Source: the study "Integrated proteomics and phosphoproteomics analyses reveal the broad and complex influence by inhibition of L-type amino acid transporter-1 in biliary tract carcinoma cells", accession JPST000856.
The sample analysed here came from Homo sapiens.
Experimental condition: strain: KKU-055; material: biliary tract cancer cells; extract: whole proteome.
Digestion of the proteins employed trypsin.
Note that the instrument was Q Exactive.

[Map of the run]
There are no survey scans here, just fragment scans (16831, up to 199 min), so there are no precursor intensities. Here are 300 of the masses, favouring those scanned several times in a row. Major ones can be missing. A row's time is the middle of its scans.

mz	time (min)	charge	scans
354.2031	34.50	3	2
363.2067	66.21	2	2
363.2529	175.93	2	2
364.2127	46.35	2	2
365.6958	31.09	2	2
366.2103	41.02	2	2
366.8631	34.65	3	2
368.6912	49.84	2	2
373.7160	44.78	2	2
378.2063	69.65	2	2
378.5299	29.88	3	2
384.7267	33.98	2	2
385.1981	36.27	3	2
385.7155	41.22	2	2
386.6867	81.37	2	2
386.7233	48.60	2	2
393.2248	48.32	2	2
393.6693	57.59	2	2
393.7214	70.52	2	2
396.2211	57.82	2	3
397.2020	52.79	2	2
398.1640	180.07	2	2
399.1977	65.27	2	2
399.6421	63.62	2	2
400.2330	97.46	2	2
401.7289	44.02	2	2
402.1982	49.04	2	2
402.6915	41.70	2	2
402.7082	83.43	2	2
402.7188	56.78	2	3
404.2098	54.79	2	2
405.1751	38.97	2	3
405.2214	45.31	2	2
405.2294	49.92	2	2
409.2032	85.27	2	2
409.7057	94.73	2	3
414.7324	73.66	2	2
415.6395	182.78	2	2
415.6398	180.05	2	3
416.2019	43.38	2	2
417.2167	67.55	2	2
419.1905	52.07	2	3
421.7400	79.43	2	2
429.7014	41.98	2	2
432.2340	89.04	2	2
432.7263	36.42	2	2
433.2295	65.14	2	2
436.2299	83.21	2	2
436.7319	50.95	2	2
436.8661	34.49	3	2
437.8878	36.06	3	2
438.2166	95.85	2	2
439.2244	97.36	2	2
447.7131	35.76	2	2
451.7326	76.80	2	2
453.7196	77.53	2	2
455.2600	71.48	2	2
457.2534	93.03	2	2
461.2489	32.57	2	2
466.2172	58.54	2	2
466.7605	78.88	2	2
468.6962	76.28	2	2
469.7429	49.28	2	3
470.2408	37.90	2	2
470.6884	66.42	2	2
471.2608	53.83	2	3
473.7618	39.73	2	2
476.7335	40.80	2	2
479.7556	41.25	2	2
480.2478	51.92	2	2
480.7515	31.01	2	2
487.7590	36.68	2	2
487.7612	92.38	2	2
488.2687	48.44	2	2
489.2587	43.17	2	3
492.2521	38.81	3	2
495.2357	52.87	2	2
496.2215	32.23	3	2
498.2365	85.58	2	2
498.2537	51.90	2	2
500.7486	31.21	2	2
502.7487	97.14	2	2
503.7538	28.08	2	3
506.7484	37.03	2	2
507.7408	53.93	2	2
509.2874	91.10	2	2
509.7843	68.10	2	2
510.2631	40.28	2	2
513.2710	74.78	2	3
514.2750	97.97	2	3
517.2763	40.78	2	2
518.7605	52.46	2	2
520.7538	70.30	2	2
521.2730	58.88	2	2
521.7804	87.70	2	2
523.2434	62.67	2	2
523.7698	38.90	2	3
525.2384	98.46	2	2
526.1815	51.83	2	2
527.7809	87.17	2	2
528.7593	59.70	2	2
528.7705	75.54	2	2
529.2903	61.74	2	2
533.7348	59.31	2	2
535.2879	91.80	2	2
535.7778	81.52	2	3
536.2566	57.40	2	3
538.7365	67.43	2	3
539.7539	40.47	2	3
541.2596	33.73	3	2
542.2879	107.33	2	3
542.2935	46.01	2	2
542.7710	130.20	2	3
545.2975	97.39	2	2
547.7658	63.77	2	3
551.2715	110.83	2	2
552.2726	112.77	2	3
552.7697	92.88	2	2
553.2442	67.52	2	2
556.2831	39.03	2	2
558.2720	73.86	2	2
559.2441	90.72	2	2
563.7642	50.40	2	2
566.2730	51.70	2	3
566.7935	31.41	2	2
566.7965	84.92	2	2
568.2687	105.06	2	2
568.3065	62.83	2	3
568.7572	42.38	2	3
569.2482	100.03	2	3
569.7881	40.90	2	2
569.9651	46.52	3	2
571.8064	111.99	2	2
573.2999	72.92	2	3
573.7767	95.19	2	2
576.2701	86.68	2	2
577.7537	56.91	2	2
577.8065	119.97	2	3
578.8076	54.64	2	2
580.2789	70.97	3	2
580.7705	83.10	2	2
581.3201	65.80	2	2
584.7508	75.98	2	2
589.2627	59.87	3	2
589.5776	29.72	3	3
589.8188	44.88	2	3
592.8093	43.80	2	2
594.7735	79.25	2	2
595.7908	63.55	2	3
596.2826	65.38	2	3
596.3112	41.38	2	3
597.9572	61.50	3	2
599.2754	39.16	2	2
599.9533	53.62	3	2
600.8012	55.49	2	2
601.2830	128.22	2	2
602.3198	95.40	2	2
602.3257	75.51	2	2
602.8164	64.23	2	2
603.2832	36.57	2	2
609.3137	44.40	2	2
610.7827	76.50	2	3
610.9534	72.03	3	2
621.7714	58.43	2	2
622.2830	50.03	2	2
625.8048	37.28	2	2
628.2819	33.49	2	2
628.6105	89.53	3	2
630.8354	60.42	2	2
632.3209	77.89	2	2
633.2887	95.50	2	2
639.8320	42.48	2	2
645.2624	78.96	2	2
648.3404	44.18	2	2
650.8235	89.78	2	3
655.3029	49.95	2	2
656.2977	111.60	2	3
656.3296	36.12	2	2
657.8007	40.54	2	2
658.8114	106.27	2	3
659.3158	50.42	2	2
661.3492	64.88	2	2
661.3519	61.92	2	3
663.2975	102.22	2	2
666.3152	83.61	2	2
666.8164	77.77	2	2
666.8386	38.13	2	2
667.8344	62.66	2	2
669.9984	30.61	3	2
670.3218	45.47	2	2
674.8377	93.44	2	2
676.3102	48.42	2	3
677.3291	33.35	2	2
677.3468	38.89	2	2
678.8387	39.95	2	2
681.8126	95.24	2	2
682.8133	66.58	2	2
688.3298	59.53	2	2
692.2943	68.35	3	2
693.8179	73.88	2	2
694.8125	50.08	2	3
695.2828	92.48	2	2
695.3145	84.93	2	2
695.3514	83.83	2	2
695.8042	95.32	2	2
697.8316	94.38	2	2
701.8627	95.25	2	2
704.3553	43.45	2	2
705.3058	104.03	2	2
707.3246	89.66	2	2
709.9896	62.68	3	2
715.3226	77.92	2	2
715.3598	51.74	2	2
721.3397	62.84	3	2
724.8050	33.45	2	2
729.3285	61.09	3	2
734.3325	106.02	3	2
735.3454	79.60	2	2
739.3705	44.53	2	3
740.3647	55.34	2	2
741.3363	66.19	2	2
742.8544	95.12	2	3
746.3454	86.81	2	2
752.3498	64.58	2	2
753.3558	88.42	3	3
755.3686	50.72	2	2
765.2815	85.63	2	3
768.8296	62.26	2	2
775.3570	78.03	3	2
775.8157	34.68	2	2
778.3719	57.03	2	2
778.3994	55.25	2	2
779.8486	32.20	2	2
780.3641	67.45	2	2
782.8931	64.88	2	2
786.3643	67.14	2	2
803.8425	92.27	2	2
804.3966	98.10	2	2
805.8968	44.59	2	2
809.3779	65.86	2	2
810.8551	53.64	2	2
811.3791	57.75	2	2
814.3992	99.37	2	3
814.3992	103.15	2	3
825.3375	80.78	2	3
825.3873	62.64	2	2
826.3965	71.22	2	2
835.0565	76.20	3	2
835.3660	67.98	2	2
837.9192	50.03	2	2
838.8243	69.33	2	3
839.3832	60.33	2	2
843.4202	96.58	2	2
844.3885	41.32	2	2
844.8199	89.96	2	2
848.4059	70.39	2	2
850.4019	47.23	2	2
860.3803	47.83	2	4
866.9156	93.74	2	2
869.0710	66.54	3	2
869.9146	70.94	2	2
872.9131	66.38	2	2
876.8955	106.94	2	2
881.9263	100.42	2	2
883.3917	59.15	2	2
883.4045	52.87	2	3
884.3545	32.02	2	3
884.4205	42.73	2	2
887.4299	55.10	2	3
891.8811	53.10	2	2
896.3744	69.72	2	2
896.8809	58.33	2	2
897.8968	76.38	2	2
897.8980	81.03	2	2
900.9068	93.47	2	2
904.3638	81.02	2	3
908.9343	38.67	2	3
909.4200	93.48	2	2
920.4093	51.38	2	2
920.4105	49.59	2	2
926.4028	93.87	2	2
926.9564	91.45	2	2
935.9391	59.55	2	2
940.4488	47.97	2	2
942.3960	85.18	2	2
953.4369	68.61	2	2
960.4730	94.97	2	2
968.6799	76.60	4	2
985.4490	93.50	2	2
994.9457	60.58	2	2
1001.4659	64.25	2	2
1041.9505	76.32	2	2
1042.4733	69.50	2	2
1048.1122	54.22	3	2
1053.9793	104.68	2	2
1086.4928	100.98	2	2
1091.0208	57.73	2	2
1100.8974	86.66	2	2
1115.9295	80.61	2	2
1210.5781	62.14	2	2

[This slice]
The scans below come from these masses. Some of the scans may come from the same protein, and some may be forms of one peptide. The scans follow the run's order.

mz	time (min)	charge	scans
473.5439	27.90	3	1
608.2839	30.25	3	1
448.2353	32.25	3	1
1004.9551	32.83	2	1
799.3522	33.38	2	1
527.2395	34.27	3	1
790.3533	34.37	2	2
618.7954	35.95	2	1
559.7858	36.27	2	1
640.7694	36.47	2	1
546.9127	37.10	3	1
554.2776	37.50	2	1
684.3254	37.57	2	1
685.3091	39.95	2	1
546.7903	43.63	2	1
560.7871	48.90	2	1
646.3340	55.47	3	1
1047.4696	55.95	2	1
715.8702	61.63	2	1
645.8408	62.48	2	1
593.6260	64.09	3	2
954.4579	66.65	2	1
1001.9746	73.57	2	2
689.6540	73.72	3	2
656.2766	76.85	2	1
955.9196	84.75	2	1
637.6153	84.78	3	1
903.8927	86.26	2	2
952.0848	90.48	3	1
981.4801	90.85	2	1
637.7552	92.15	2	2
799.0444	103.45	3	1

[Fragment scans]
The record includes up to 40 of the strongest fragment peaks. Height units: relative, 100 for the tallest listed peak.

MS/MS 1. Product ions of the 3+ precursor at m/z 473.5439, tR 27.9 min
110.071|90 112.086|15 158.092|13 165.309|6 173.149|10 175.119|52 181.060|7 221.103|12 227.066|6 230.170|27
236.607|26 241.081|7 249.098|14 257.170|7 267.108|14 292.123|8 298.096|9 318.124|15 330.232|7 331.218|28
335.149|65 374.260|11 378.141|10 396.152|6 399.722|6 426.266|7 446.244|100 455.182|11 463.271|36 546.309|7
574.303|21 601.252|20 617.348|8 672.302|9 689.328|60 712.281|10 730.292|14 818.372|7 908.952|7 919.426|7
Best candidate: [+229.1629]-TDQDEEHC[+57.0215]R
Chance of being right: 99%
Other possibilities: -
Source protein: Proteasomal ubiquitin receptor ADRM1 (ADRM1, Q16186)
Identified fragments: 110.071 [H immonium], 112.086 [R-17 immonium], 158.092 [y1-17], 175.119 [y1], 230.170 [whole tag], 236.607 [y3^2], 249.098 [internal EH-18], 267.108 [internal EH], 292.123 [y4-18^2], 298.096 [internal HC[+57.0215]], 318.124 [y2-17], 331.218 [b1], 335.149 [y2], 378.141 [internal EEH-18], 396.152 [internal EEH], 446.244 [b2], 455.182 [y3-17], 546.309 [a3], 574.303 [b3], 601.252 [y4], 672.302 [b4-17], 689.328 [b4], 712.281 [y5-18], 730.292 [y5], 818.372 [b5]

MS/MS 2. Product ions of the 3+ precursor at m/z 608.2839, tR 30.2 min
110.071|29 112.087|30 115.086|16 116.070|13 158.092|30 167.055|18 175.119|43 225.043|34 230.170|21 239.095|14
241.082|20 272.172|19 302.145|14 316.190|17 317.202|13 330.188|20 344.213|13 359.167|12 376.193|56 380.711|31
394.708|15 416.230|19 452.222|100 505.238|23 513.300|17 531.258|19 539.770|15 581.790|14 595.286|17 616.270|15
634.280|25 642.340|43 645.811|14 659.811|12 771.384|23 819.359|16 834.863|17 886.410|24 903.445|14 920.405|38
Best candidate: [+229.1629]-SRGEEDTGQEEGGSR
Chance of being right: 99%
Other possibilities: -
Source protein: E3 ubiquitin-protein ligase HUWE1 (HUWE1, Q7Z6Z7)
Identified fragments: 112.087 [R-17 immonium], 158.092 [y1-17], 175.119 [y1], 230.170 [whole tag], 302.145 [y3-17], 317.202 [b1], 330.188 [b4^2], 359.167 [y4-17], 376.193 [y4], 394.708 [b5^2], 452.222 [b6^2], 505.238 [y5], 513.300 [b3-17], 531.258 [b8^2], 595.286 [b9^2], 616.270 [y6-18], 634.280 [y6], 642.340 [b4-17], 659.811 [b10^2], 771.384 [b5-17], 819.359 [y8], 886.410 [b6-17], 903.445 [b6], 920.405 [y9]

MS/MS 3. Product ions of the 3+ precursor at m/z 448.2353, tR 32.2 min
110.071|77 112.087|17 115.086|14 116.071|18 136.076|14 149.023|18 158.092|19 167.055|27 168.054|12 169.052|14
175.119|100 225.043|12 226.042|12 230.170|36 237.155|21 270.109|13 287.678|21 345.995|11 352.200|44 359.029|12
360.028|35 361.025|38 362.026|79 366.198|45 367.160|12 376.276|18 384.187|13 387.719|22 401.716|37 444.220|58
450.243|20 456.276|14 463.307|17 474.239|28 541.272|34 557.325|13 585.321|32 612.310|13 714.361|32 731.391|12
Best candidate: [+229.1629]-SREEAPPGDR
Chance of being right: 99%
Other possibilities: -
Source protein: NAD-dependent protein deacetylase sirtuin-7 (SIRT7, Q9NRC8)
Identified fragments: 112.087 [R-17 immonium], 158.092 [y1-17], 175.119 [y1], 230.170 [whole tag], 237.155 [b2^2], 270.109 [internal PGD], 366.198 [b4^2], 367.160 [internal PPGD], 401.716 [b5^2], 444.220 [y4], 450.243 [b6^2], 456.276 [b2-17], 541.272 [y5], 585.321 [b3-17], 612.310 [y6], 714.361 [b4-17], 731.391 [b4]

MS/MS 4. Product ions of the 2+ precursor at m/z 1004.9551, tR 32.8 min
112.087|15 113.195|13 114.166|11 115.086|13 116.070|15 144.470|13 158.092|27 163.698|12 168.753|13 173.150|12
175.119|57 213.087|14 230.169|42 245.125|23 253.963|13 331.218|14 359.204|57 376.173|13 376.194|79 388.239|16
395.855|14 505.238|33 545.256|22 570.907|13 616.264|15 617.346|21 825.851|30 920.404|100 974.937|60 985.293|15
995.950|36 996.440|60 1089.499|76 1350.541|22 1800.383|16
Relative to scan 2, this peptide measures about 186.07 Da heavier. Shared peaks include that scan's y1, y4, y5 and y9. Moved by the same mass, divided by the ion's charge: scan 2's b6 to 1089.499 (b8 here), b6^2 to 545.256 (b8^2 here).
Best candidate: [+229.1629]-EGSRGEEDTGQEEGGSR
Chance of being right: 90%
Other possibilities: -
Source protein: E3 ubiquitin-protein ligase HUWE1 (HUWE1, Q7Z6Z7)
Identified fragments: 112.087 [R-17 immonium], 158.092 [y1-17], 175.119 [y1], 230.169 [whole tag], 245.125 [y2-17], 331.218 [a1], 376.194 [y4], 388.239 [a2], 505.238 [y5], 545.256 [b8^2], 616.264 [y6-18], 825.851 [y16^2], 920.404 [y9], 995.950 [precursor-18^2], 996.440 [precursor-17^2], 1089.499 [b8], 1350.541 [y13]

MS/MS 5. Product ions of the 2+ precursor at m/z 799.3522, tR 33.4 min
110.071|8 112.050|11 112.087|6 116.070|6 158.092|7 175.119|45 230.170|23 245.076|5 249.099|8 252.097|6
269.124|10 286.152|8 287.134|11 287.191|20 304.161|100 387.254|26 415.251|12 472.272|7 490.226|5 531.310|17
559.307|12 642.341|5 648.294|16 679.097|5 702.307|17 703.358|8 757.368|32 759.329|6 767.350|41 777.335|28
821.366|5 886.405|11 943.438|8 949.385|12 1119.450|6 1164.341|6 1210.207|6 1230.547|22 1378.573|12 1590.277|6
Best candidate: [+229.1629]-GQGSM[+15.9949]DEGTADER
Chance of being right: 99%
Other possibilities: -
Source protein: Lysosome membrane protein 2 (SCARB2, Q14108)
Identified fragments: 112.087 [R-17 immonium], 158.092 [y1-17], 175.119 [y1], 230.170 [whole tag], 245.076 [internal DE], 286.152 [y2-18], 287.134 [y2-17], 287.191 [b1], 304.161 [y2], 387.254 [a2], 415.251 [b2], 472.272 [b3], 490.226 [y4], 531.310 [a4], 559.307 [b4], 642.341 [b5-64], 648.294 [y6], 757.368 [b6-64], 759.329 [y7-18], 767.350 [precursor-64^2], 777.335 [y7], 821.366 [b6], 886.405 [b7-64], 943.438 [b8-64], 1119.450 [y11-64], 1230.547 [b11-64]

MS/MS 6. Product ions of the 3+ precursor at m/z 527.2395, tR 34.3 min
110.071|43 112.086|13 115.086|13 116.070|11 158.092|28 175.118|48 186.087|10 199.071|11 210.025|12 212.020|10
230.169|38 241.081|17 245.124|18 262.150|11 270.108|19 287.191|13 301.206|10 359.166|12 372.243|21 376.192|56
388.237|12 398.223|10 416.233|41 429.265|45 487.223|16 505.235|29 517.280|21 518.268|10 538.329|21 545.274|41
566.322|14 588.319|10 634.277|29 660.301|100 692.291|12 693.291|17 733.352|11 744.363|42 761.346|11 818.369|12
Compared with scan 2, this peptide measures about 243.13 Da lighter. Recurring here: scan 2's y1, y4, y5 and y6. Shifted by that mass: scan 2's b6 to 660.301 (b4 here).
Best candidate: [+229.1629]-GEEDTGQEEGGSR
Chance of being right: 99%
Other possibilities: -
Source protein: E3 ubiquitin-protein ligase HUWE1 (HUWE1, Q7Z6Z7)
Identified fragments: 112.086 [R-17 immonium], 158.092 [y1-17], 175.118 [y1], 186.087 [internal GQ], 230.169 [whole tag], 245.124 [y2-17], 262.150 [y2], 287.191 [b1], 359.166 [y4-17], 376.192 [y4], 388.237 [a2], 398.223 [b2-18], 416.233 [b2], 487.223 [y5-18], 505.235 [y5], 517.280 [a3], 545.274 [b3], 634.277 [y6], 660.301 [b4], 733.352 [a5], 761.346 [b5], 818.369 [b6]

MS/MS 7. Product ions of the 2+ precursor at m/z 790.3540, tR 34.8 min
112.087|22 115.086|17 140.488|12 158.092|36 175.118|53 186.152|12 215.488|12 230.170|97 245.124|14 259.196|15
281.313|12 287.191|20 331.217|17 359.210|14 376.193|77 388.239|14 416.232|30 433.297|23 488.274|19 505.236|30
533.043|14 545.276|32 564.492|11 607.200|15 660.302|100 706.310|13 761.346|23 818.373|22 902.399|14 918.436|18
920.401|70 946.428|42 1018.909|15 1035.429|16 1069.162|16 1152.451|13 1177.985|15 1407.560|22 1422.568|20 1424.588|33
The same neutral mass as scan 6, at another charge and at about the same time. Recurring here: that scan's b2, b3, b4, b5, b6, y1, y4 and y5.
Best candidate: [+229.1629]-GEEDTGQEEGGSR
Chance of being right: 99%
Other possibilities: -
Source protein: E3 ubiquitin-protein ligase HUWE1 (HUWE1, Q7Z6Z7)
Identified fragments: 112.087 [R-17 immonium], 158.092 [y1-17], 175.118 [y1], 230.170 [whole tag], 245.124 [y2-17], 259.196 [a1], 287.191 [b1], 376.193 [y4], 388.239 [a2], 416.232 [b2], 505.236 [y5], 545.276 [b3], 660.302 [b4], 761.346 [b5], 818.373 [b6], 902.399 [y9-18], 918.436 [a7], 920.401 [y9], 946.428 [b7], 1035.429 [y10]

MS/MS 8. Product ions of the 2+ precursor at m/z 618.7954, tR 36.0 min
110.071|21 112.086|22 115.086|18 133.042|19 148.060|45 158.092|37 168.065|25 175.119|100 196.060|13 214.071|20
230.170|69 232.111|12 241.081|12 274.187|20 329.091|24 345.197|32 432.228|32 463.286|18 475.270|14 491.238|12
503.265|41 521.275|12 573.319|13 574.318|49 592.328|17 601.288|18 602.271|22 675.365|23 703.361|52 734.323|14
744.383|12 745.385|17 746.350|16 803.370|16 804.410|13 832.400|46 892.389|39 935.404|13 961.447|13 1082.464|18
Best candidate: [+229.1629]-DSANQ[+0.9840]GC[+57.0215]VR
Chance of being right: 55%
Other possibilities: [+229.1629]-DSAN[+0.9840]QGC[+57.0215]VR 45%
The doubt is over which residue is modified.
Source protein: Intermembrane lipid transfer protein VPS13C (VPS13C, Q709C8)
Identified fragments for the first candidate: 112.086 [R-17 immonium], 133.042 [C(cam) immonium], 158.092 [y1-17], 175.119 [y1], 230.170 [whole tag], 274.187 [y2], 345.197 [b1], 432.228 [b2], 475.270 [a3], 491.238 [y4], 503.265 [b3], 734.323 [y6], 746.350 [b5], 803.370 [b6], 892.389 [y8]

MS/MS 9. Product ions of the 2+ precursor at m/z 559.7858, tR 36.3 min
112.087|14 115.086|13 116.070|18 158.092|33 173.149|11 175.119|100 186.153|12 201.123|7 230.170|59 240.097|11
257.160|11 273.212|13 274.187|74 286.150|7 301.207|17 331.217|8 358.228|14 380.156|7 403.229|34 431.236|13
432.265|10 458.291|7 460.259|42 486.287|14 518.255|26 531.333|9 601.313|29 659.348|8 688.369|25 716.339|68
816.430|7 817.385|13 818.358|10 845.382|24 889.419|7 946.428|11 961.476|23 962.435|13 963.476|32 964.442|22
Best candidate: [+229.1629]-AGQDDEVR
Chance of being right: 99%
Other possibilities: -
Source protein: GA-binding protein subunit beta-1 (GABPB1, Q06547)
Identified fragments: 112.087 [R-17 immonium], 158.092 [y1-17], 175.119 [y1], 230.170 [whole tag], 257.160 [y2-17], 273.212 [a1], 274.187 [y2], 301.207 [b1], 358.228 [b2], 403.229 [y3], 458.291 [a3], 486.287 [b3], 518.255 [y4], 601.313 [b4], 716.339 [b5], 817.385 [a6], 818.358 [y7], 845.382 [b6]

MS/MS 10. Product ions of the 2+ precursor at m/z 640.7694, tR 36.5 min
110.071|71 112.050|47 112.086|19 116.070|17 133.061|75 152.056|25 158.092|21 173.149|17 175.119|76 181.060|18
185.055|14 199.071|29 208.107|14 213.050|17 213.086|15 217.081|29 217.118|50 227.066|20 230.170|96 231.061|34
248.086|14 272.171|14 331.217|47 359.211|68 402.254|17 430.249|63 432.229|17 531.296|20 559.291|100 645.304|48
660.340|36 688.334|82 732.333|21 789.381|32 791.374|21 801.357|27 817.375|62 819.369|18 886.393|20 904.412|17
Best candidate: [+229.1629]-EAEEESEDN
Chance of being right: 99%
Other possibilities: -
Source protein: Eukaryotic translation initiation factor 4 gamma 3 (EIF4G3, O43432)
Identified fragments: 133.061 [y1], 199.071 [internal ES-18], 217.081 [internal ES], 230.170 [whole tag], 231.061 [y2-17], 248.086 [y2], 331.217 [a1], 359.211 [b1], 402.254 [a2], 430.249 [b2], 531.296 [a3], 559.291 [b3], 660.340 [a4], 688.334 [b4], 789.381 [a5], 817.375 [b5], 886.393 [b6-18], 904.412 [b6]

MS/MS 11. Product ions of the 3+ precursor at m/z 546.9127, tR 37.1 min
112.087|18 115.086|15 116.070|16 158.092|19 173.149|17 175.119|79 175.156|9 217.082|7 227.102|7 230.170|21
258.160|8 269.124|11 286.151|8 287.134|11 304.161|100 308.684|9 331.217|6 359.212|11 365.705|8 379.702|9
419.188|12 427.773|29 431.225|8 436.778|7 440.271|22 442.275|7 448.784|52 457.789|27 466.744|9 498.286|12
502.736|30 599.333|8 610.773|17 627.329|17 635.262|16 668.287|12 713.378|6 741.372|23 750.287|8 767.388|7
Best candidate: [+229.1629]-ERENMDTDDER
Chance of being right: 99%
Other possibilities: -
Source protein: 60S ribosomal export protein NMD3 (NMD3, Q96D46)
Identified fragments: 112.087 [R-17 immonium], 158.092 [y1-17], 175.119 [y1], 217.082 [internal DT], 230.170 [whole tag], 258.160 [b2^2], 286.151 [y2-18], 287.134 [y2-17], 304.161 [y2], 331.217 [a1], 359.212 [b1], 379.702 [b4^2], 419.188 [y3], 498.286 [b2-17], 502.736 [b6^2], 610.773 [b8^2], 627.329 [b3-17], 635.262 [y5], 668.287 [b9^2], 741.372 [b4-17], 750.287 [y6]

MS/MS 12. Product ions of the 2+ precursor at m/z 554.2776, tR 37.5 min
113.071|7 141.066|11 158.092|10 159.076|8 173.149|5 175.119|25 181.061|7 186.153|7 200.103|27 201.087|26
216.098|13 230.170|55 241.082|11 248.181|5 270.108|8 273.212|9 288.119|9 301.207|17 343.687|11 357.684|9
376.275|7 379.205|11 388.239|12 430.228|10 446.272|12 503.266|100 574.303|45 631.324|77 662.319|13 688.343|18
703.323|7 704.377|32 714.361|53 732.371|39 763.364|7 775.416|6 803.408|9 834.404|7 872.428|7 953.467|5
Best candidate: [+229.1629]-ASDAGTASQA
Chance of being right: 99%
Other possibilities: -
Source protein: Death-inducer obliterator 1 (DIDO1, Q9BTC0)
Identified fragments: 141.066 [internal GT-18], 159.076 [internal GT], 200.103 [y2-18], 201.087 [y2-17], 216.098 [internal SQ], 230.170 [whole tag], 273.212 [a1], 288.119 [y3-17], 301.207 [b1], 388.239 [b2], 503.266 [b3], 574.303 [b4], 631.324 [b5], 704.377 [a6], 714.361 [b6-18], 732.371 [b6], 775.416 [a7], 803.408 [b7], 872.428 [b8-18]

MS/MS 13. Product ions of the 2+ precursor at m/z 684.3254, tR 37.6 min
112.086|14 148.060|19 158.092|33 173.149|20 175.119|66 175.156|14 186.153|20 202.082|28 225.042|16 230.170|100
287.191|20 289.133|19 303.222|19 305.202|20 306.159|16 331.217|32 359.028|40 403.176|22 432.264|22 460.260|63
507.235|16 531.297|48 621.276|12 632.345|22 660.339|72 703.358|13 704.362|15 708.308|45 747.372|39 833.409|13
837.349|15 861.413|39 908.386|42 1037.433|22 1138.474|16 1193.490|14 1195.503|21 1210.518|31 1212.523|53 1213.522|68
Best candidate: [+229.1629]-TEAESNSNMR
Chance of being right: 99%
Other possibilities: -
Source protein: Pericentriolar material 1 protein (PCM1, Q15154)
Identified fragments: 112.086 [R-17 immonium], 158.092 [y1-17], 175.119 [y1], 202.082 [internal SN], 230.170 [whole tag], 289.133 [y2-17], 303.222 [a1], 306.159 [y2], 331.217 [b1], 403.176 [y3-17], 432.264 [a2], 460.260 [b2], 507.235 [y4], 531.297 [b3], 621.276 [y5], 632.345 [a4], 660.339 [b4], 708.308 [y6], 747.372 [b5], 837.349 [y7], 861.413 [b6], 908.386 [y8], 1037.433 [y9]

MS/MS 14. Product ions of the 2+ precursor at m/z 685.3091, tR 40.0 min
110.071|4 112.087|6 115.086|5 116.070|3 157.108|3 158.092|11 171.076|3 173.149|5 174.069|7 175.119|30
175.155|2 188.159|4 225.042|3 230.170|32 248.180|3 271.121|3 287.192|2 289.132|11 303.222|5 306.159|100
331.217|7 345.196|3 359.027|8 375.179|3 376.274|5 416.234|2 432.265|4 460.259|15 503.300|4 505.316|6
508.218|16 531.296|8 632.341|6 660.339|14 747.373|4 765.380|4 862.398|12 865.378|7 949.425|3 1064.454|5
Against scan 13, this peptide measures about 1.97 Da heavier. Recurring here: scan 13's b1, b2, b3, b4, b5, y1 and y2.
Best candidate: [+229.1629]-TEAESN[+0.9840]SN[+0.9840]MR
Chance of being right: 99%
Other possibilities: -
Source protein: Pericentriolar material 1 protein (PCM1, Q15154)
Identified fragments: 112.087 [R-17 immonium], 157.108 [y1-18], 158.092 [y1-17], 175.119 [y1], 230.170 [whole tag], 289.132 [y2-17], 303.222 [a1], 306.159 [y2], 331.217 [b1], 432.265 [a2], 460.259 [b2], 503.300 [a3], 508.218 [y4], 531.296 [b3], 632.341 [a4], 660.339 [b4], 747.373 [b5], 862.398 [b6], 949.425 [b7], 1064.454 [b8]

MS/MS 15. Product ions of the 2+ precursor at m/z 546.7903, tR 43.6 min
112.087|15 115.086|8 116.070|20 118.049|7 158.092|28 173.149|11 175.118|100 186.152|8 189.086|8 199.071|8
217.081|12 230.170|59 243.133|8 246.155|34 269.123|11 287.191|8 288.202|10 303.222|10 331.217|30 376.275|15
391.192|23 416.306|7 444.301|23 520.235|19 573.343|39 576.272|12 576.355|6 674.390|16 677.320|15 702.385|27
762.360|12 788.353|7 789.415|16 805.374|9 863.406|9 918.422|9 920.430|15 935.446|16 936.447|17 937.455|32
Best candidate: [+229.1629]-TIEESER
Chance of being right: 99%
Other possibilities: -
Source protein: Phospholipid-transporting ATPase IG (ATP11C, Q8NB49)
Identified fragments: 112.087 [R-17 immonium], 158.092 [y1-17], 175.118 [y1], 189.086 [internal ES-28], 199.071 [internal ES-18], 217.081 [internal ES], 230.170 [whole tag], 243.133 [internal IE], 303.222 [a1], 331.217 [b1], 391.192 [y3], 416.306 [a2], 444.301 [b2], 520.235 [y4], 573.343 [b3], 674.390 [a4], 702.385 [b4], 762.360 [y6], 789.415 [b5]

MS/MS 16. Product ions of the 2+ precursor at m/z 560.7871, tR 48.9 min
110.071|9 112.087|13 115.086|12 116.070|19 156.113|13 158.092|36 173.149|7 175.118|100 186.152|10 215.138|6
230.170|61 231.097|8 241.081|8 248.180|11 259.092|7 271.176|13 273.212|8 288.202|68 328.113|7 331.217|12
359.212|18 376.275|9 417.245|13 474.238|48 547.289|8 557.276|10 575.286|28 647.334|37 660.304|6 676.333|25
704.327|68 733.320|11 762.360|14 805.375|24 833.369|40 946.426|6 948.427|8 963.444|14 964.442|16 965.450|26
Best candidate: [+229.1629]-EDTEELR
Chance of being right: 99%
Other possibilities: -
Source protein: G patch domain-containing protein 8 (GPATCH8, Q9UKJ3)
Identified fragments: 112.087 [R-17 immonium], 158.092 [y1-17], 175.118 [y1], 230.170 [whole tag], 231.097 [internal TE], 241.081 [internal EE-18], 259.092 [internal EE], 271.176 [y2-17], 288.202 [y2], 331.217 [a1], 359.212 [b1], 417.245 [y3], 474.238 [b2], 547.289 [a3], 557.276 [b3-18], 575.286 [b3], 647.334 [y5], 676.333 [a4], 704.327 [b4], 762.360 [y6], 805.375 [a5], 833.369 [b5]

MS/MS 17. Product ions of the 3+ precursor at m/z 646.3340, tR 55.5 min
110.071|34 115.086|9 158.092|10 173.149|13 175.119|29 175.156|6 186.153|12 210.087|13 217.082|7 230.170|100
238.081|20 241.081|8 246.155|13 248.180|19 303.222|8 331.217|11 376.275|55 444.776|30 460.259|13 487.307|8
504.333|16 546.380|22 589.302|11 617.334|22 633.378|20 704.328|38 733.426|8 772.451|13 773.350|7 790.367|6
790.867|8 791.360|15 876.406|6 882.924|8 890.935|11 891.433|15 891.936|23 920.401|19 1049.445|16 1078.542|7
Best candidate: [+229.1629]-TEEDSEEVREQK[+229.1629]
Chance of being right: 99%
Other possibilities: -
Source protein: Hsp90 co-chaperone Cdc37 (CDC37, Q16543)
Identified fragments: 217.082 [internal SE], 230.170 [whole tag], 303.222 [a1], 331.217 [b1], 376.275 [y1], 444.776 [y5^2], 460.259 [b2], 487.307 [y2-17], 504.333 [y2], 589.302 [b3], 617.334 [y8^2], 633.378 [y3], 704.328 [b4], 772.451 [y4-17], 773.350 [b5-18], 791.360 [b5], 920.401 [b6], 1049.445 [b7]

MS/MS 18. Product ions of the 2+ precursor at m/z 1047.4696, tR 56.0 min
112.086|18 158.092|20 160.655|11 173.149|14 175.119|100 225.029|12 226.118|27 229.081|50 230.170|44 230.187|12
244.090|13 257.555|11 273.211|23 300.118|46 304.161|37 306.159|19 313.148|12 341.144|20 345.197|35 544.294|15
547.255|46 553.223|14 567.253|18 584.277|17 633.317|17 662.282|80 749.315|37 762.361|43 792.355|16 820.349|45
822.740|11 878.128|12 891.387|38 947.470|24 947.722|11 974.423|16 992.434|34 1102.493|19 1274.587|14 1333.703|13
Best candidate: [+229.1629]-DSDDSAATPQDETVEER
Chance of being right: 99%
Other possibilities: -
Source protein: Triple functional domain protein (TRIO, O75962)
Identified fragments: 112.086 [R-17 immonium], 158.092 [y1-17], 175.119 [y1], 226.118 [internal PQ], 230.170 [whole tag], 244.090 [internal QD], 304.161 [y2], 341.144 [internal PQD], 345.197 [b1], 547.255 [b3], 633.317 [y5], 662.282 [b4], 749.315 [b5], 762.361 [y6], 792.355 [a6], 820.349 [b6], 891.387 [b7], 974.423 [b8-18], 992.434 [b8], 1102.493 [y9], 1274.587 [y11]

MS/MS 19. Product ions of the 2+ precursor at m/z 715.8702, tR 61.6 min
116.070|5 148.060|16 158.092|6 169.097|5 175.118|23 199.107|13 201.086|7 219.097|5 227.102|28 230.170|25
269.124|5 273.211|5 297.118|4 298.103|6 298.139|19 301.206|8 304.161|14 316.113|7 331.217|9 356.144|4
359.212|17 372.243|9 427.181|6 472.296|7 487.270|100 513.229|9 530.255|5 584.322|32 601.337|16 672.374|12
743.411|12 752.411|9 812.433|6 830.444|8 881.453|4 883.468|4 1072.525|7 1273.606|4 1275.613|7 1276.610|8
Best candidate: [+229.1629]-ELEAASAPEER
Chance of being right: 99%
Other possibilities: -
Source protein: Eukaryotic translation initiation factor 4 gamma 3 (EIF4G3, O43432)
Identified fragments: 158.092 [y1-17], 175.118 [y1], 230.170 [whole tag], 298.139 [internal APE], 304.161 [y2], 331.217 [a1], 356.144 [internal PEE], 359.212 [b1], 427.181 [internal APEE], 472.296 [b2], 513.229 [y4-17], 530.255 [y4], 601.337 [b3], 672.374 [b4], 743.411 [b5], 812.433 [b6-18], 830.444 [b6], 883.468 [b7-18], 1072.525 [y10]

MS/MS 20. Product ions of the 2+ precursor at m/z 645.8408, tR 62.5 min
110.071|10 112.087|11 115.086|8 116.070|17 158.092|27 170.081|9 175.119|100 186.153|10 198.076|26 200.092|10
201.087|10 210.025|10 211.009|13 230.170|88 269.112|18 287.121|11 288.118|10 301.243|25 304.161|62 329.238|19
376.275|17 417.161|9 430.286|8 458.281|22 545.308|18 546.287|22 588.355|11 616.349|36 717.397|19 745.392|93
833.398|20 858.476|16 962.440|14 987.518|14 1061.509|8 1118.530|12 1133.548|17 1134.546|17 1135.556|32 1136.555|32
Best candidate: [+229.1629]-VESAEIEER
Chance of being right: 99%
Other possibilities: -
Source protein: GA-binding protein subunit beta-1 (GABPB1, Q06547)
Identified fragments: 112.087 [R-17 immonium], 158.092 [y1-17], 175.119 [y1], 201.087 [internal AE], 230.170 [whole tag], 288.118 [internal ESA], 301.243 [a1], 304.161 [y2], 329.238 [b1], 417.161 [internal ESAE], 430.286 [a2], 458.281 [b2], 545.308 [b3], 546.287 [y4], 588.355 [a4], 616.349 [b4], 717.397 [a5], 745.392 [b5], 833.398 [y7], 858.476 [b6], 962.440 [y8], 987.518 [b7]

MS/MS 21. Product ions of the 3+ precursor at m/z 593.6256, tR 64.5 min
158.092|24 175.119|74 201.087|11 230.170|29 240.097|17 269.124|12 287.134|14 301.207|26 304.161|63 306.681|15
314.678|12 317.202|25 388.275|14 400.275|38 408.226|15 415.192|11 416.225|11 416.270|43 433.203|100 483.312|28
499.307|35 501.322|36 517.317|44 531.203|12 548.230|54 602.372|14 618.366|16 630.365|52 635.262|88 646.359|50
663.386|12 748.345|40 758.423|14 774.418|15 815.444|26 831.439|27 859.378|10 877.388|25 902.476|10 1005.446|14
Best candidate: [+229.1629]-SVTEQGAELSN[+0.9840]EER
Chance of being right: 99%
Other possibilities: -
Source protein: 14-3-3 protein zeta/delta (YWHAZ, P63104)
Identified fragments: 158.092 [y1-17], 175.119 [y1], 201.087 [internal AE], 230.170 [whole tag], 287.134 [y2-17], 304.161 [y2], 317.202 [b1], 388.275 [a2], 415.192 [y3-18], 416.270 [b2], 433.203 [y3], 499.307 [b3-18], 517.317 [b3], 531.203 [y4-17], 548.230 [y4], 618.366 [a4], 635.262 [y5], 646.359 [b4], 748.345 [y6], 774.418 [b5], 831.439 [b6], 859.378 [y7-18], 877.388 [y7], 902.476 [b7], 1005.446 [y9]

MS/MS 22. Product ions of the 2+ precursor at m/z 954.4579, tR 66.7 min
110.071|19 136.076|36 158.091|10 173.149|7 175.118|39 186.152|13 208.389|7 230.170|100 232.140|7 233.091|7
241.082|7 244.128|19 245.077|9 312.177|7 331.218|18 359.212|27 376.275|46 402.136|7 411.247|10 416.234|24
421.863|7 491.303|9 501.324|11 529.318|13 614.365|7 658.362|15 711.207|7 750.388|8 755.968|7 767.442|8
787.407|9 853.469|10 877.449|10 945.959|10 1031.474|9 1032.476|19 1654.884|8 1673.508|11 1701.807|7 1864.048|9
Best candidate: [+229.1629]-EGIEEEDQEEDK[+229.1629]
Chance of being right: 99%
Other possibilities: -
Source protein: Ribosomal biogenesis protein LAS1L (LAS1L, Q9Y4W2)
Identified fragments: 230.170 [whole tag], 331.218 [a1], 359.212 [b1], 376.275 [y1], 416.234 [b2], 491.303 [y2], 501.324 [a3], 529.318 [b3], 658.362 [b4], 787.407 [b5], 877.449 [y5], 1031.474 [b7]

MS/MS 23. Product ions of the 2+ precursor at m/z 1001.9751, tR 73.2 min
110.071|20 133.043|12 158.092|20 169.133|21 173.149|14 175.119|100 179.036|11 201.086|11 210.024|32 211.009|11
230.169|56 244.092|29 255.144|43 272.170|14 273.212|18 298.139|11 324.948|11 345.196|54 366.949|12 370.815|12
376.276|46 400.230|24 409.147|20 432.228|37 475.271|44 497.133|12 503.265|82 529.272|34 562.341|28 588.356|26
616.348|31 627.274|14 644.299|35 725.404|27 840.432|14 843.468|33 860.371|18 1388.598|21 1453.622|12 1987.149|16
Best candidate: [+229.1629]-DSAIPVESDTDDEGAPR
Chance of being right: 99%
Other possibilities: -
Source protein: 60S ribosomal export protein NMD3 (NMD3, Q96D46)
Identified fragments: 158.092 [y1-17], 175.119 [y1], 230.169 [whole tag], 255.144 [y2-17], 272.170 [y2], 345.196 [b1], 400.230 [y4], 432.228 [b2], 475.271 [a3], 503.265 [b3], 529.272 [y5], 588.356 [a4], 616.348 [b4], 627.274 [y6-17], 644.299 [y6], 860.371 [y8]

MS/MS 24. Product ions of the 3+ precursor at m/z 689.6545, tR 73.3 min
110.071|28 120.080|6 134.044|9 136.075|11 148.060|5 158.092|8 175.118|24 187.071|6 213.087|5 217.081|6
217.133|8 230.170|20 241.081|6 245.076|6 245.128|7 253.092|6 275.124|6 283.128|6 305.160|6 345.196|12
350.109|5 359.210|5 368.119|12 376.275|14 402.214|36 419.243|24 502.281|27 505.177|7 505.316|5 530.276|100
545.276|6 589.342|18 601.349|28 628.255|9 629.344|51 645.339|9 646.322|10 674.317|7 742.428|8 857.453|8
Best candidate: no peptide assigned

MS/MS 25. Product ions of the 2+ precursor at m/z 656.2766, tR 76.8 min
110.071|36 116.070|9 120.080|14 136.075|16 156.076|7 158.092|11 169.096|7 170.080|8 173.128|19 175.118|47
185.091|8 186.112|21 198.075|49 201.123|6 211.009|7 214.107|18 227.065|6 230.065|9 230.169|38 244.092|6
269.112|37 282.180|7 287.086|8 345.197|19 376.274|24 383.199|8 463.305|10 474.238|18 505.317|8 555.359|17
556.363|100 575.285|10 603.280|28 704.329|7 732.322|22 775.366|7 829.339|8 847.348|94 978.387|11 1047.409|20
Best candidate: [+229.1629]-DEEEDMSLD
Chance of being right: 98%
Other possibilities: -
Source protein: Proteasomal ubiquitin receptor ADRM1 (ADRM1, Q16186)
Identified fragments: 230.169 [whole tag], 345.197 [b1], 474.238 [b2], 575.285 [a3], 603.280 [b3], 704.329 [a4], 732.322 [b4], 829.339 [b5-18], 847.348 [b5], 978.387 [b6], 1047.409 [b7-18]

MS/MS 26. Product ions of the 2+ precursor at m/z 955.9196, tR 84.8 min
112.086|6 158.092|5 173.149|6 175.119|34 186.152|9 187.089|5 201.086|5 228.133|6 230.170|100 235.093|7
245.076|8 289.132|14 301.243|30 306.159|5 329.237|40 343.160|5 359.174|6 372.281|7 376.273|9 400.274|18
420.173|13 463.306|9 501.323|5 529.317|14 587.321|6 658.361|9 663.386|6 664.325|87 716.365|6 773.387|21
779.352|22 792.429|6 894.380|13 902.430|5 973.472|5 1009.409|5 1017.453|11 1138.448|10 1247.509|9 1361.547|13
Best candidate: [+229.1629]-VAEEDEDDDGGIMMR
Chance of being right: 99%
Other possibilities: -
Source protein: Sodium/hydrogen exchanger 1 (SLC9A1, P19634)
Identified fragments: 112.086 [R-17 immonium], 158.092 [y1-17], 175.119 [y1], 201.086 [internal AE], 228.133 [internal GGI], 230.170 [whole tag], 245.076 [internal ED], 289.132 [y2-17], 301.243 [a1], 306.159 [y2], 329.237 [b1], 343.160 [internal DGGI], 359.174 [internal GGIM], 372.281 [a2], 400.274 [b2], 420.173 [y3-17], 501.323 [a3], 529.317 [b3], 658.361 [b4], 664.325 [y6], 773.387 [b5], 779.352 [y7], 894.380 [y8], 902.430 [b6], 1009.409 [y9], 1017.453 [b7], 1138.448 [y10], 1247.509 [b9], 1361.547 [b11]

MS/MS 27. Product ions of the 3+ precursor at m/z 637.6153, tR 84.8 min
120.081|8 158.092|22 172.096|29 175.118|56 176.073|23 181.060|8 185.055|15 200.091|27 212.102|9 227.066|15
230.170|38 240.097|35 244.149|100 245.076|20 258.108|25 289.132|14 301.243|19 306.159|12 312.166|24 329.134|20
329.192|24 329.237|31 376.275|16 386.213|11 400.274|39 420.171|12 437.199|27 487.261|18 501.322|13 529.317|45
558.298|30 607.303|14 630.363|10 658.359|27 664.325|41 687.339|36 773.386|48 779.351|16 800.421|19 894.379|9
The same neutral mass as scan 26, at another charge and at about the same time. The peaks in common include that scan's b3, b4, b5, y1, y2, y6, y7 and y8.
Best candidate: [+229.1629]-VAEEDEDDDGGIMMR
Chance of being right: 99%
Other possibilities: -
Source protein: Sodium/hydrogen exchanger 1 (SLC9A1, P19634)
Identified fragments: 158.092 [y1-17], 175.118 [y1], 227.066 [internal ED-18], 230.170 [whole tag], 245.076 [internal ED], 289.132 [y2-17], 301.243 [a1], 306.159 [y2], 329.237 [b1], 400.274 [b2], 420.171 [y3-17], 437.199 [y3], 501.322 [a3], 529.317 [b3], 607.303 [y5], 630.363 [a4], 658.359 [b4], 664.325 [y6], 773.386 [b5], 779.351 [y7], 894.379 [y8]

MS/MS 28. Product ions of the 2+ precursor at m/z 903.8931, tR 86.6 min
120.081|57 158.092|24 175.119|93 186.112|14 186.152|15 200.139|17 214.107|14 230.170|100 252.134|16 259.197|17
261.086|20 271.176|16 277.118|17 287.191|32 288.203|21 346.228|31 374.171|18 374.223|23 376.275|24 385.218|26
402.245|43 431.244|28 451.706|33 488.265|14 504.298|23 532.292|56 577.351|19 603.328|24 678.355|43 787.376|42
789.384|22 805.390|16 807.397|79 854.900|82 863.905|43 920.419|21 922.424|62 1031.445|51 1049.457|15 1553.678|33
Best candidate: [+229.1629]-GSGTAS[+79.9663]DDEFENLR
Chance of being right: 99%
Other possibilities: -
Source protein: E3 ubiquitin-protein ligase HUWE1 (HUWE1, Q7Z6Z7)
Identified fragments: 120.081 [F immonium], 158.092 [y1-17], 175.119 [y1], 230.170 [whole tag], 259.197 [a1], 271.176 [y2-17], 277.118 [internal EF], 287.191 [b1], 288.203 [y2], 346.228 [a2], 374.223 [b2], 385.218 [y3-17], 402.245 [y3], 431.244 [b3], 504.298 [a4], 532.292 [b4], 603.328 [b5], 678.355 [y5], 787.376 [b7-98], 789.384 [y6-18], 807.397 [y6], 854.900 [precursor-98^2], 922.424 [y7], 1031.445 [b9-98]

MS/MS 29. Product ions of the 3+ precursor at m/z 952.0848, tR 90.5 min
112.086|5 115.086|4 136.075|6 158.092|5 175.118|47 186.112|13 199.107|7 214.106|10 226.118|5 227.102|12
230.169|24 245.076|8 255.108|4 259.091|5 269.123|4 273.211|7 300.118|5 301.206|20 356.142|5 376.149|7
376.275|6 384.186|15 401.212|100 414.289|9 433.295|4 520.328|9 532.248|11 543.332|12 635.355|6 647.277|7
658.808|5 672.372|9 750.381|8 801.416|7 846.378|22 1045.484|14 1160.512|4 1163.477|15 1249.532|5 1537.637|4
Best candidate: [+229.1629]-ALEEEEDDRPYDPEEEYDPER
Chance of being right: 99%
Other possibilities: -
Source protein: Death-inducer obliterator 1 (DIDO1, Q9BTC0)
Identified fragments: 112.086 [R-17 immonium], 136.075 [Y immonium], 158.092 [y1-17], 175.118 [y1], 199.107 [internal PE-28], 227.102 [internal PE], 230.169 [whole tag], 245.076 [internal ED], 259.091 [internal EE], 273.211 [a1], 301.206 [b1], 356.142 [internal PEE], 376.149 [internal PYD], 384.186 [y3-17], 401.212 [y3], 414.289 [b2], 532.248 [internal DRPY], 543.332 [b3], 658.808 [b9^2], 672.372 [b4], 801.416 [b5], 846.378 [b12^2], 1045.484 [b7], 1160.512 [b8], 1163.477 [y9]

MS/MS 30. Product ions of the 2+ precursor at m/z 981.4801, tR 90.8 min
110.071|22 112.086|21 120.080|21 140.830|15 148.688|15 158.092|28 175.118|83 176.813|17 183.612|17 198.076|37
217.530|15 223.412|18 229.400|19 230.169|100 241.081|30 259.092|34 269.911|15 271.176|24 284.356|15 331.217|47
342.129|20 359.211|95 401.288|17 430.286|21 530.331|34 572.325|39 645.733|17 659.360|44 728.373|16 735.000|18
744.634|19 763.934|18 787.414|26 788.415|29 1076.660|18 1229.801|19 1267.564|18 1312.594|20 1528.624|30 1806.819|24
Best candidate: [+229.1629]-EVNSQEEEEEELLR
Chance of being right: 99%
Other possibilities: -
Source protein: BRCA1-A complex subunit RAP80 (UIMC1, Q96RL1)
Identified fragments: 112.086 [R-17 immonium], 158.092 [y1-17], 175.118 [y1], 230.169 [whole tag], 241.081 [internal EE-18], 259.092 [internal EE], 271.176 [y2-17], 331.217 [a1], 359.211 [b1], 401.288 [y3], 430.286 [a2], 530.331 [y4], 572.325 [b3], 659.360 [b4], 787.414 [b5], 788.415 [y6]

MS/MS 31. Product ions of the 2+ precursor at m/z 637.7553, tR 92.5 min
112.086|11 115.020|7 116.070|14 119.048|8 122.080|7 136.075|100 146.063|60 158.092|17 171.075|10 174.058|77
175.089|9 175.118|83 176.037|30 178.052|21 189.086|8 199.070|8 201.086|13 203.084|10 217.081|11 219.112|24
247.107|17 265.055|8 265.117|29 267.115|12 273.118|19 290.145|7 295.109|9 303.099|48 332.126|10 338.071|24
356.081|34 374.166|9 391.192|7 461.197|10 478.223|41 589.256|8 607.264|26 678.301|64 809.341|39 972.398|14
Best candidate: [+42.0106]-MEYMAESTDR
Chance of being right: 99%
Other possibilities: -
Source protein: 60S ribosomal export protein NMD3 (NMD3, Q96D46)
Identified fragments: 112.086 [R-17 immonium], 136.075 [Y immonium], 146.063 [a1], 158.092 [y1-17], 171.075 [internal ST-18], 174.058 [b1], 175.089 [internal MA-28], 175.118 [y1], 189.086 [internal ST], 199.070 [internal ES-18], 201.086 [internal AE], 203.084 [internal MA], 217.081 [internal ES], 267.115 [internal YM-28], 273.118 [y2-17], 290.145 [y2], 295.109 [internal YM], 303.099 [b2], 332.126 [internal MAE], 374.166 [y3-17], 391.192 [y3], 461.197 [y4-17], 478.223 [y4], 589.256 [y5-18], 607.264 [y5], 678.301 [y6], 809.341 [y7], 972.398 [y8]

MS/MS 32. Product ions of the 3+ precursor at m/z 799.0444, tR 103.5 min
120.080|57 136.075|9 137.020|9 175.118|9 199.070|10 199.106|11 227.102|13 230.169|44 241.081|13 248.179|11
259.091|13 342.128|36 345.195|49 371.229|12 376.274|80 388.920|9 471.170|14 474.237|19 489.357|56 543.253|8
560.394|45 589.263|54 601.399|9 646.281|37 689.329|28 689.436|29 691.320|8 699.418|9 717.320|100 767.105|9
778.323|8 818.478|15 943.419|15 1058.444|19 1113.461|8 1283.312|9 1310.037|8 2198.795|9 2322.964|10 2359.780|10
Best candidate: [+229.1629]-N[+0.9840]EN[+0.9840]GAPEDEENFEEAIK[+229.1629]
Chance of being right: 99%
Other possibilities: -
Source protein: NEDD8-activating enzyme E1 regulatory subunit (NAE1, Q13564)
Identified fragments: 120.080 [F immonium], 199.106 [internal PE-28], 227.102 [internal PE], 230.169 [whole tag], 241.081 [internal EE-18], 259.091 [internal EE], 342.128 [internal PED], 345.195 [b1], 376.274 [y1], 471.170 [internal PEDE], 474.237 [b2], 489.357 [y2], 560.394 [y3], 589.263 [b3], 646.281 [b4], 689.329 [a5], 689.436 [y4], 717.320 [b5], 818.478 [y5], 943.419 [b7], 1058.444 [b8]

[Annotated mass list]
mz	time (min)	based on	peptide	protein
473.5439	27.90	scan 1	[+229.1629]-TDQDEEHC[+57.0215]R	ADRM1
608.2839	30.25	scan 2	[+229.1629]-SRGEEDTGQEEGGSR	HUWE1
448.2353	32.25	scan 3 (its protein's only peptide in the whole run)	[+229.1629]-SREEAPPGDR	SIRT7 (rests on one peptide)
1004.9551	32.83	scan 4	[+229.1629]-EGSRGEEDTGQEEGGSR	HUWE1
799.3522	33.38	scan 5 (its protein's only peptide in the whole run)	[+229.1629]-GQGSM[+15.9949]DEGTADER	SCARB2 (rests on one peptide)
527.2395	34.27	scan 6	[+229.1629]-GEEDTGQEEGGSR	HUWE1
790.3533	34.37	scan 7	[+229.1629]-GEEDTGQEEGGSR	HUWE1
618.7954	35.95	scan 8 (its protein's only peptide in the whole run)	[+229.1629]-DSANQ[+0.9840]GC[+57.0215]VR (site uncertain)	VPS13C (rests on one peptide)
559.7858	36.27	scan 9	[+229.1629]-AGQDDEVR	GABPB1
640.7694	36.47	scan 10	[+229.1629]-EAEEESEDN	EIF4G3
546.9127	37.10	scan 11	[+229.1629]-ERENMDTDDER	NMD3
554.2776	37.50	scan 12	[+229.1629]-ASDAGTASQA	DIDO1
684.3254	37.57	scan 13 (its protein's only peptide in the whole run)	[+229.1629]-TEAESNSNMR	PCM1 (rests on one peptide)
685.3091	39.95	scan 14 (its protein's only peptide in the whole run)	[+229.1629]-TEAESN[+0.9840]SN[+0.9840]MR	PCM1 (rests on one peptide)
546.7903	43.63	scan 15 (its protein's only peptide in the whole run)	[+229.1629]-TIEESER	ATP11C (rests on one peptide)
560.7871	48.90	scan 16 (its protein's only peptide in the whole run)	[+229.1629]-EDTEELR	GPATCH8 (rests on one peptide)
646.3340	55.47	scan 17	[+229.1629]-TEEDSEEVREQK[+229.1629]	CDC37
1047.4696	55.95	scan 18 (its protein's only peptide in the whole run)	[+229.1629]-DSDDSAATPQDETVEER	TRIO (rests on one peptide)
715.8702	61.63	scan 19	[+229.1629]-ELEAASAPEER	EIF4G3
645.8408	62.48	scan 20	[+229.1629]-VESAEIEER	GABPB1
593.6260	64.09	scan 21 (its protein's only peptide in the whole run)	[+229.1629]-SVTEQGAELSN[+0.9840]EER	YWHAZ (rests on one peptide)
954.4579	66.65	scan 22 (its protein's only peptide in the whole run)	[+229.1629]-EGIEEEDQEEDK[+229.1629]	LAS1L (rests on one peptide)
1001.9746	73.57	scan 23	[+229.1629]-DSAIPVESDTDDEGAPR	NMD3
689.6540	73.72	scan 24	unknown	-
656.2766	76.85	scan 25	[+229.1629]-DEEEDMSLD	ADRM1
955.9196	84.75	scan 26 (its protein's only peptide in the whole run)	[+229.1629]-VAEEDEDDDGGIMMR	SLC9A1 (rests on one peptide)
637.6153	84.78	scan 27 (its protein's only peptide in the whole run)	[+229.1629]-VAEEDEDDDGGIMMR	SLC9A1 (rests on one peptide)
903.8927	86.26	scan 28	[+229.1629]-GSGTAS[+79.9663]DDEFENLR	HUWE1
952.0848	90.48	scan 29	[+229.1629]-ALEEEEDDRPYDPEEEYDPER	DIDO1
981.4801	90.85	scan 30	[+229.1629]-EVNSQEEEEEELLR	UIMC1
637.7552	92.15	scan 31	[+42.0106]-MEYMAESTDR	NMD3
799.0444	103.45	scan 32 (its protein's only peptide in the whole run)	[+229.1629]-N[+0.9840]EN[+0.9840]GAPEDEENFEEAIK[+229.1629]	NAE1 (rests on one peptide)

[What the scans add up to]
- Scans 1 and 25: 2 peptides of Proteasomal ubiquitin receptor ADRM1 (ADRM1, Q16186). These scans cover residues 114-122 and 399-407 of its 407 residues.
- Scans 2, 4, 6, 7 and 28: 4 peptides of E3 ubiquitin-protein ligase HUWE1 (HUWE1, Q7Z6Z7). These scans cover residues 1296-1312 and 1902-1915 of its 4374 residues.
- Scans 9 and 20: 2 peptides of GA-binding protein subunit beta-1 (GABPB1, Q06547). These scans cover residues 16-23 and 339-347 of its 395 residues.
- Scans 10 and 19: 2 peptides of Eukaryotic translation initiation factor 4 gamma 3 (EIF4G3, O43432). These scans cover residues 861-871 and 1577-1585 of its 1585 residues.
- Scans 11, 23 and 31: 3 peptides of 60S ribosomal export protein NMD3 (NMD3, Q96D46). These scans cover residues 1-10, 427-437 and 461-477 of its 503 residues.
- Scans 12 and 29: 2 peptides of Death-inducer obliterator 1 (DIDO1, Q9BTC0). These scans cover residues 1375-1395 and 2231-2240 of its 2240 residues.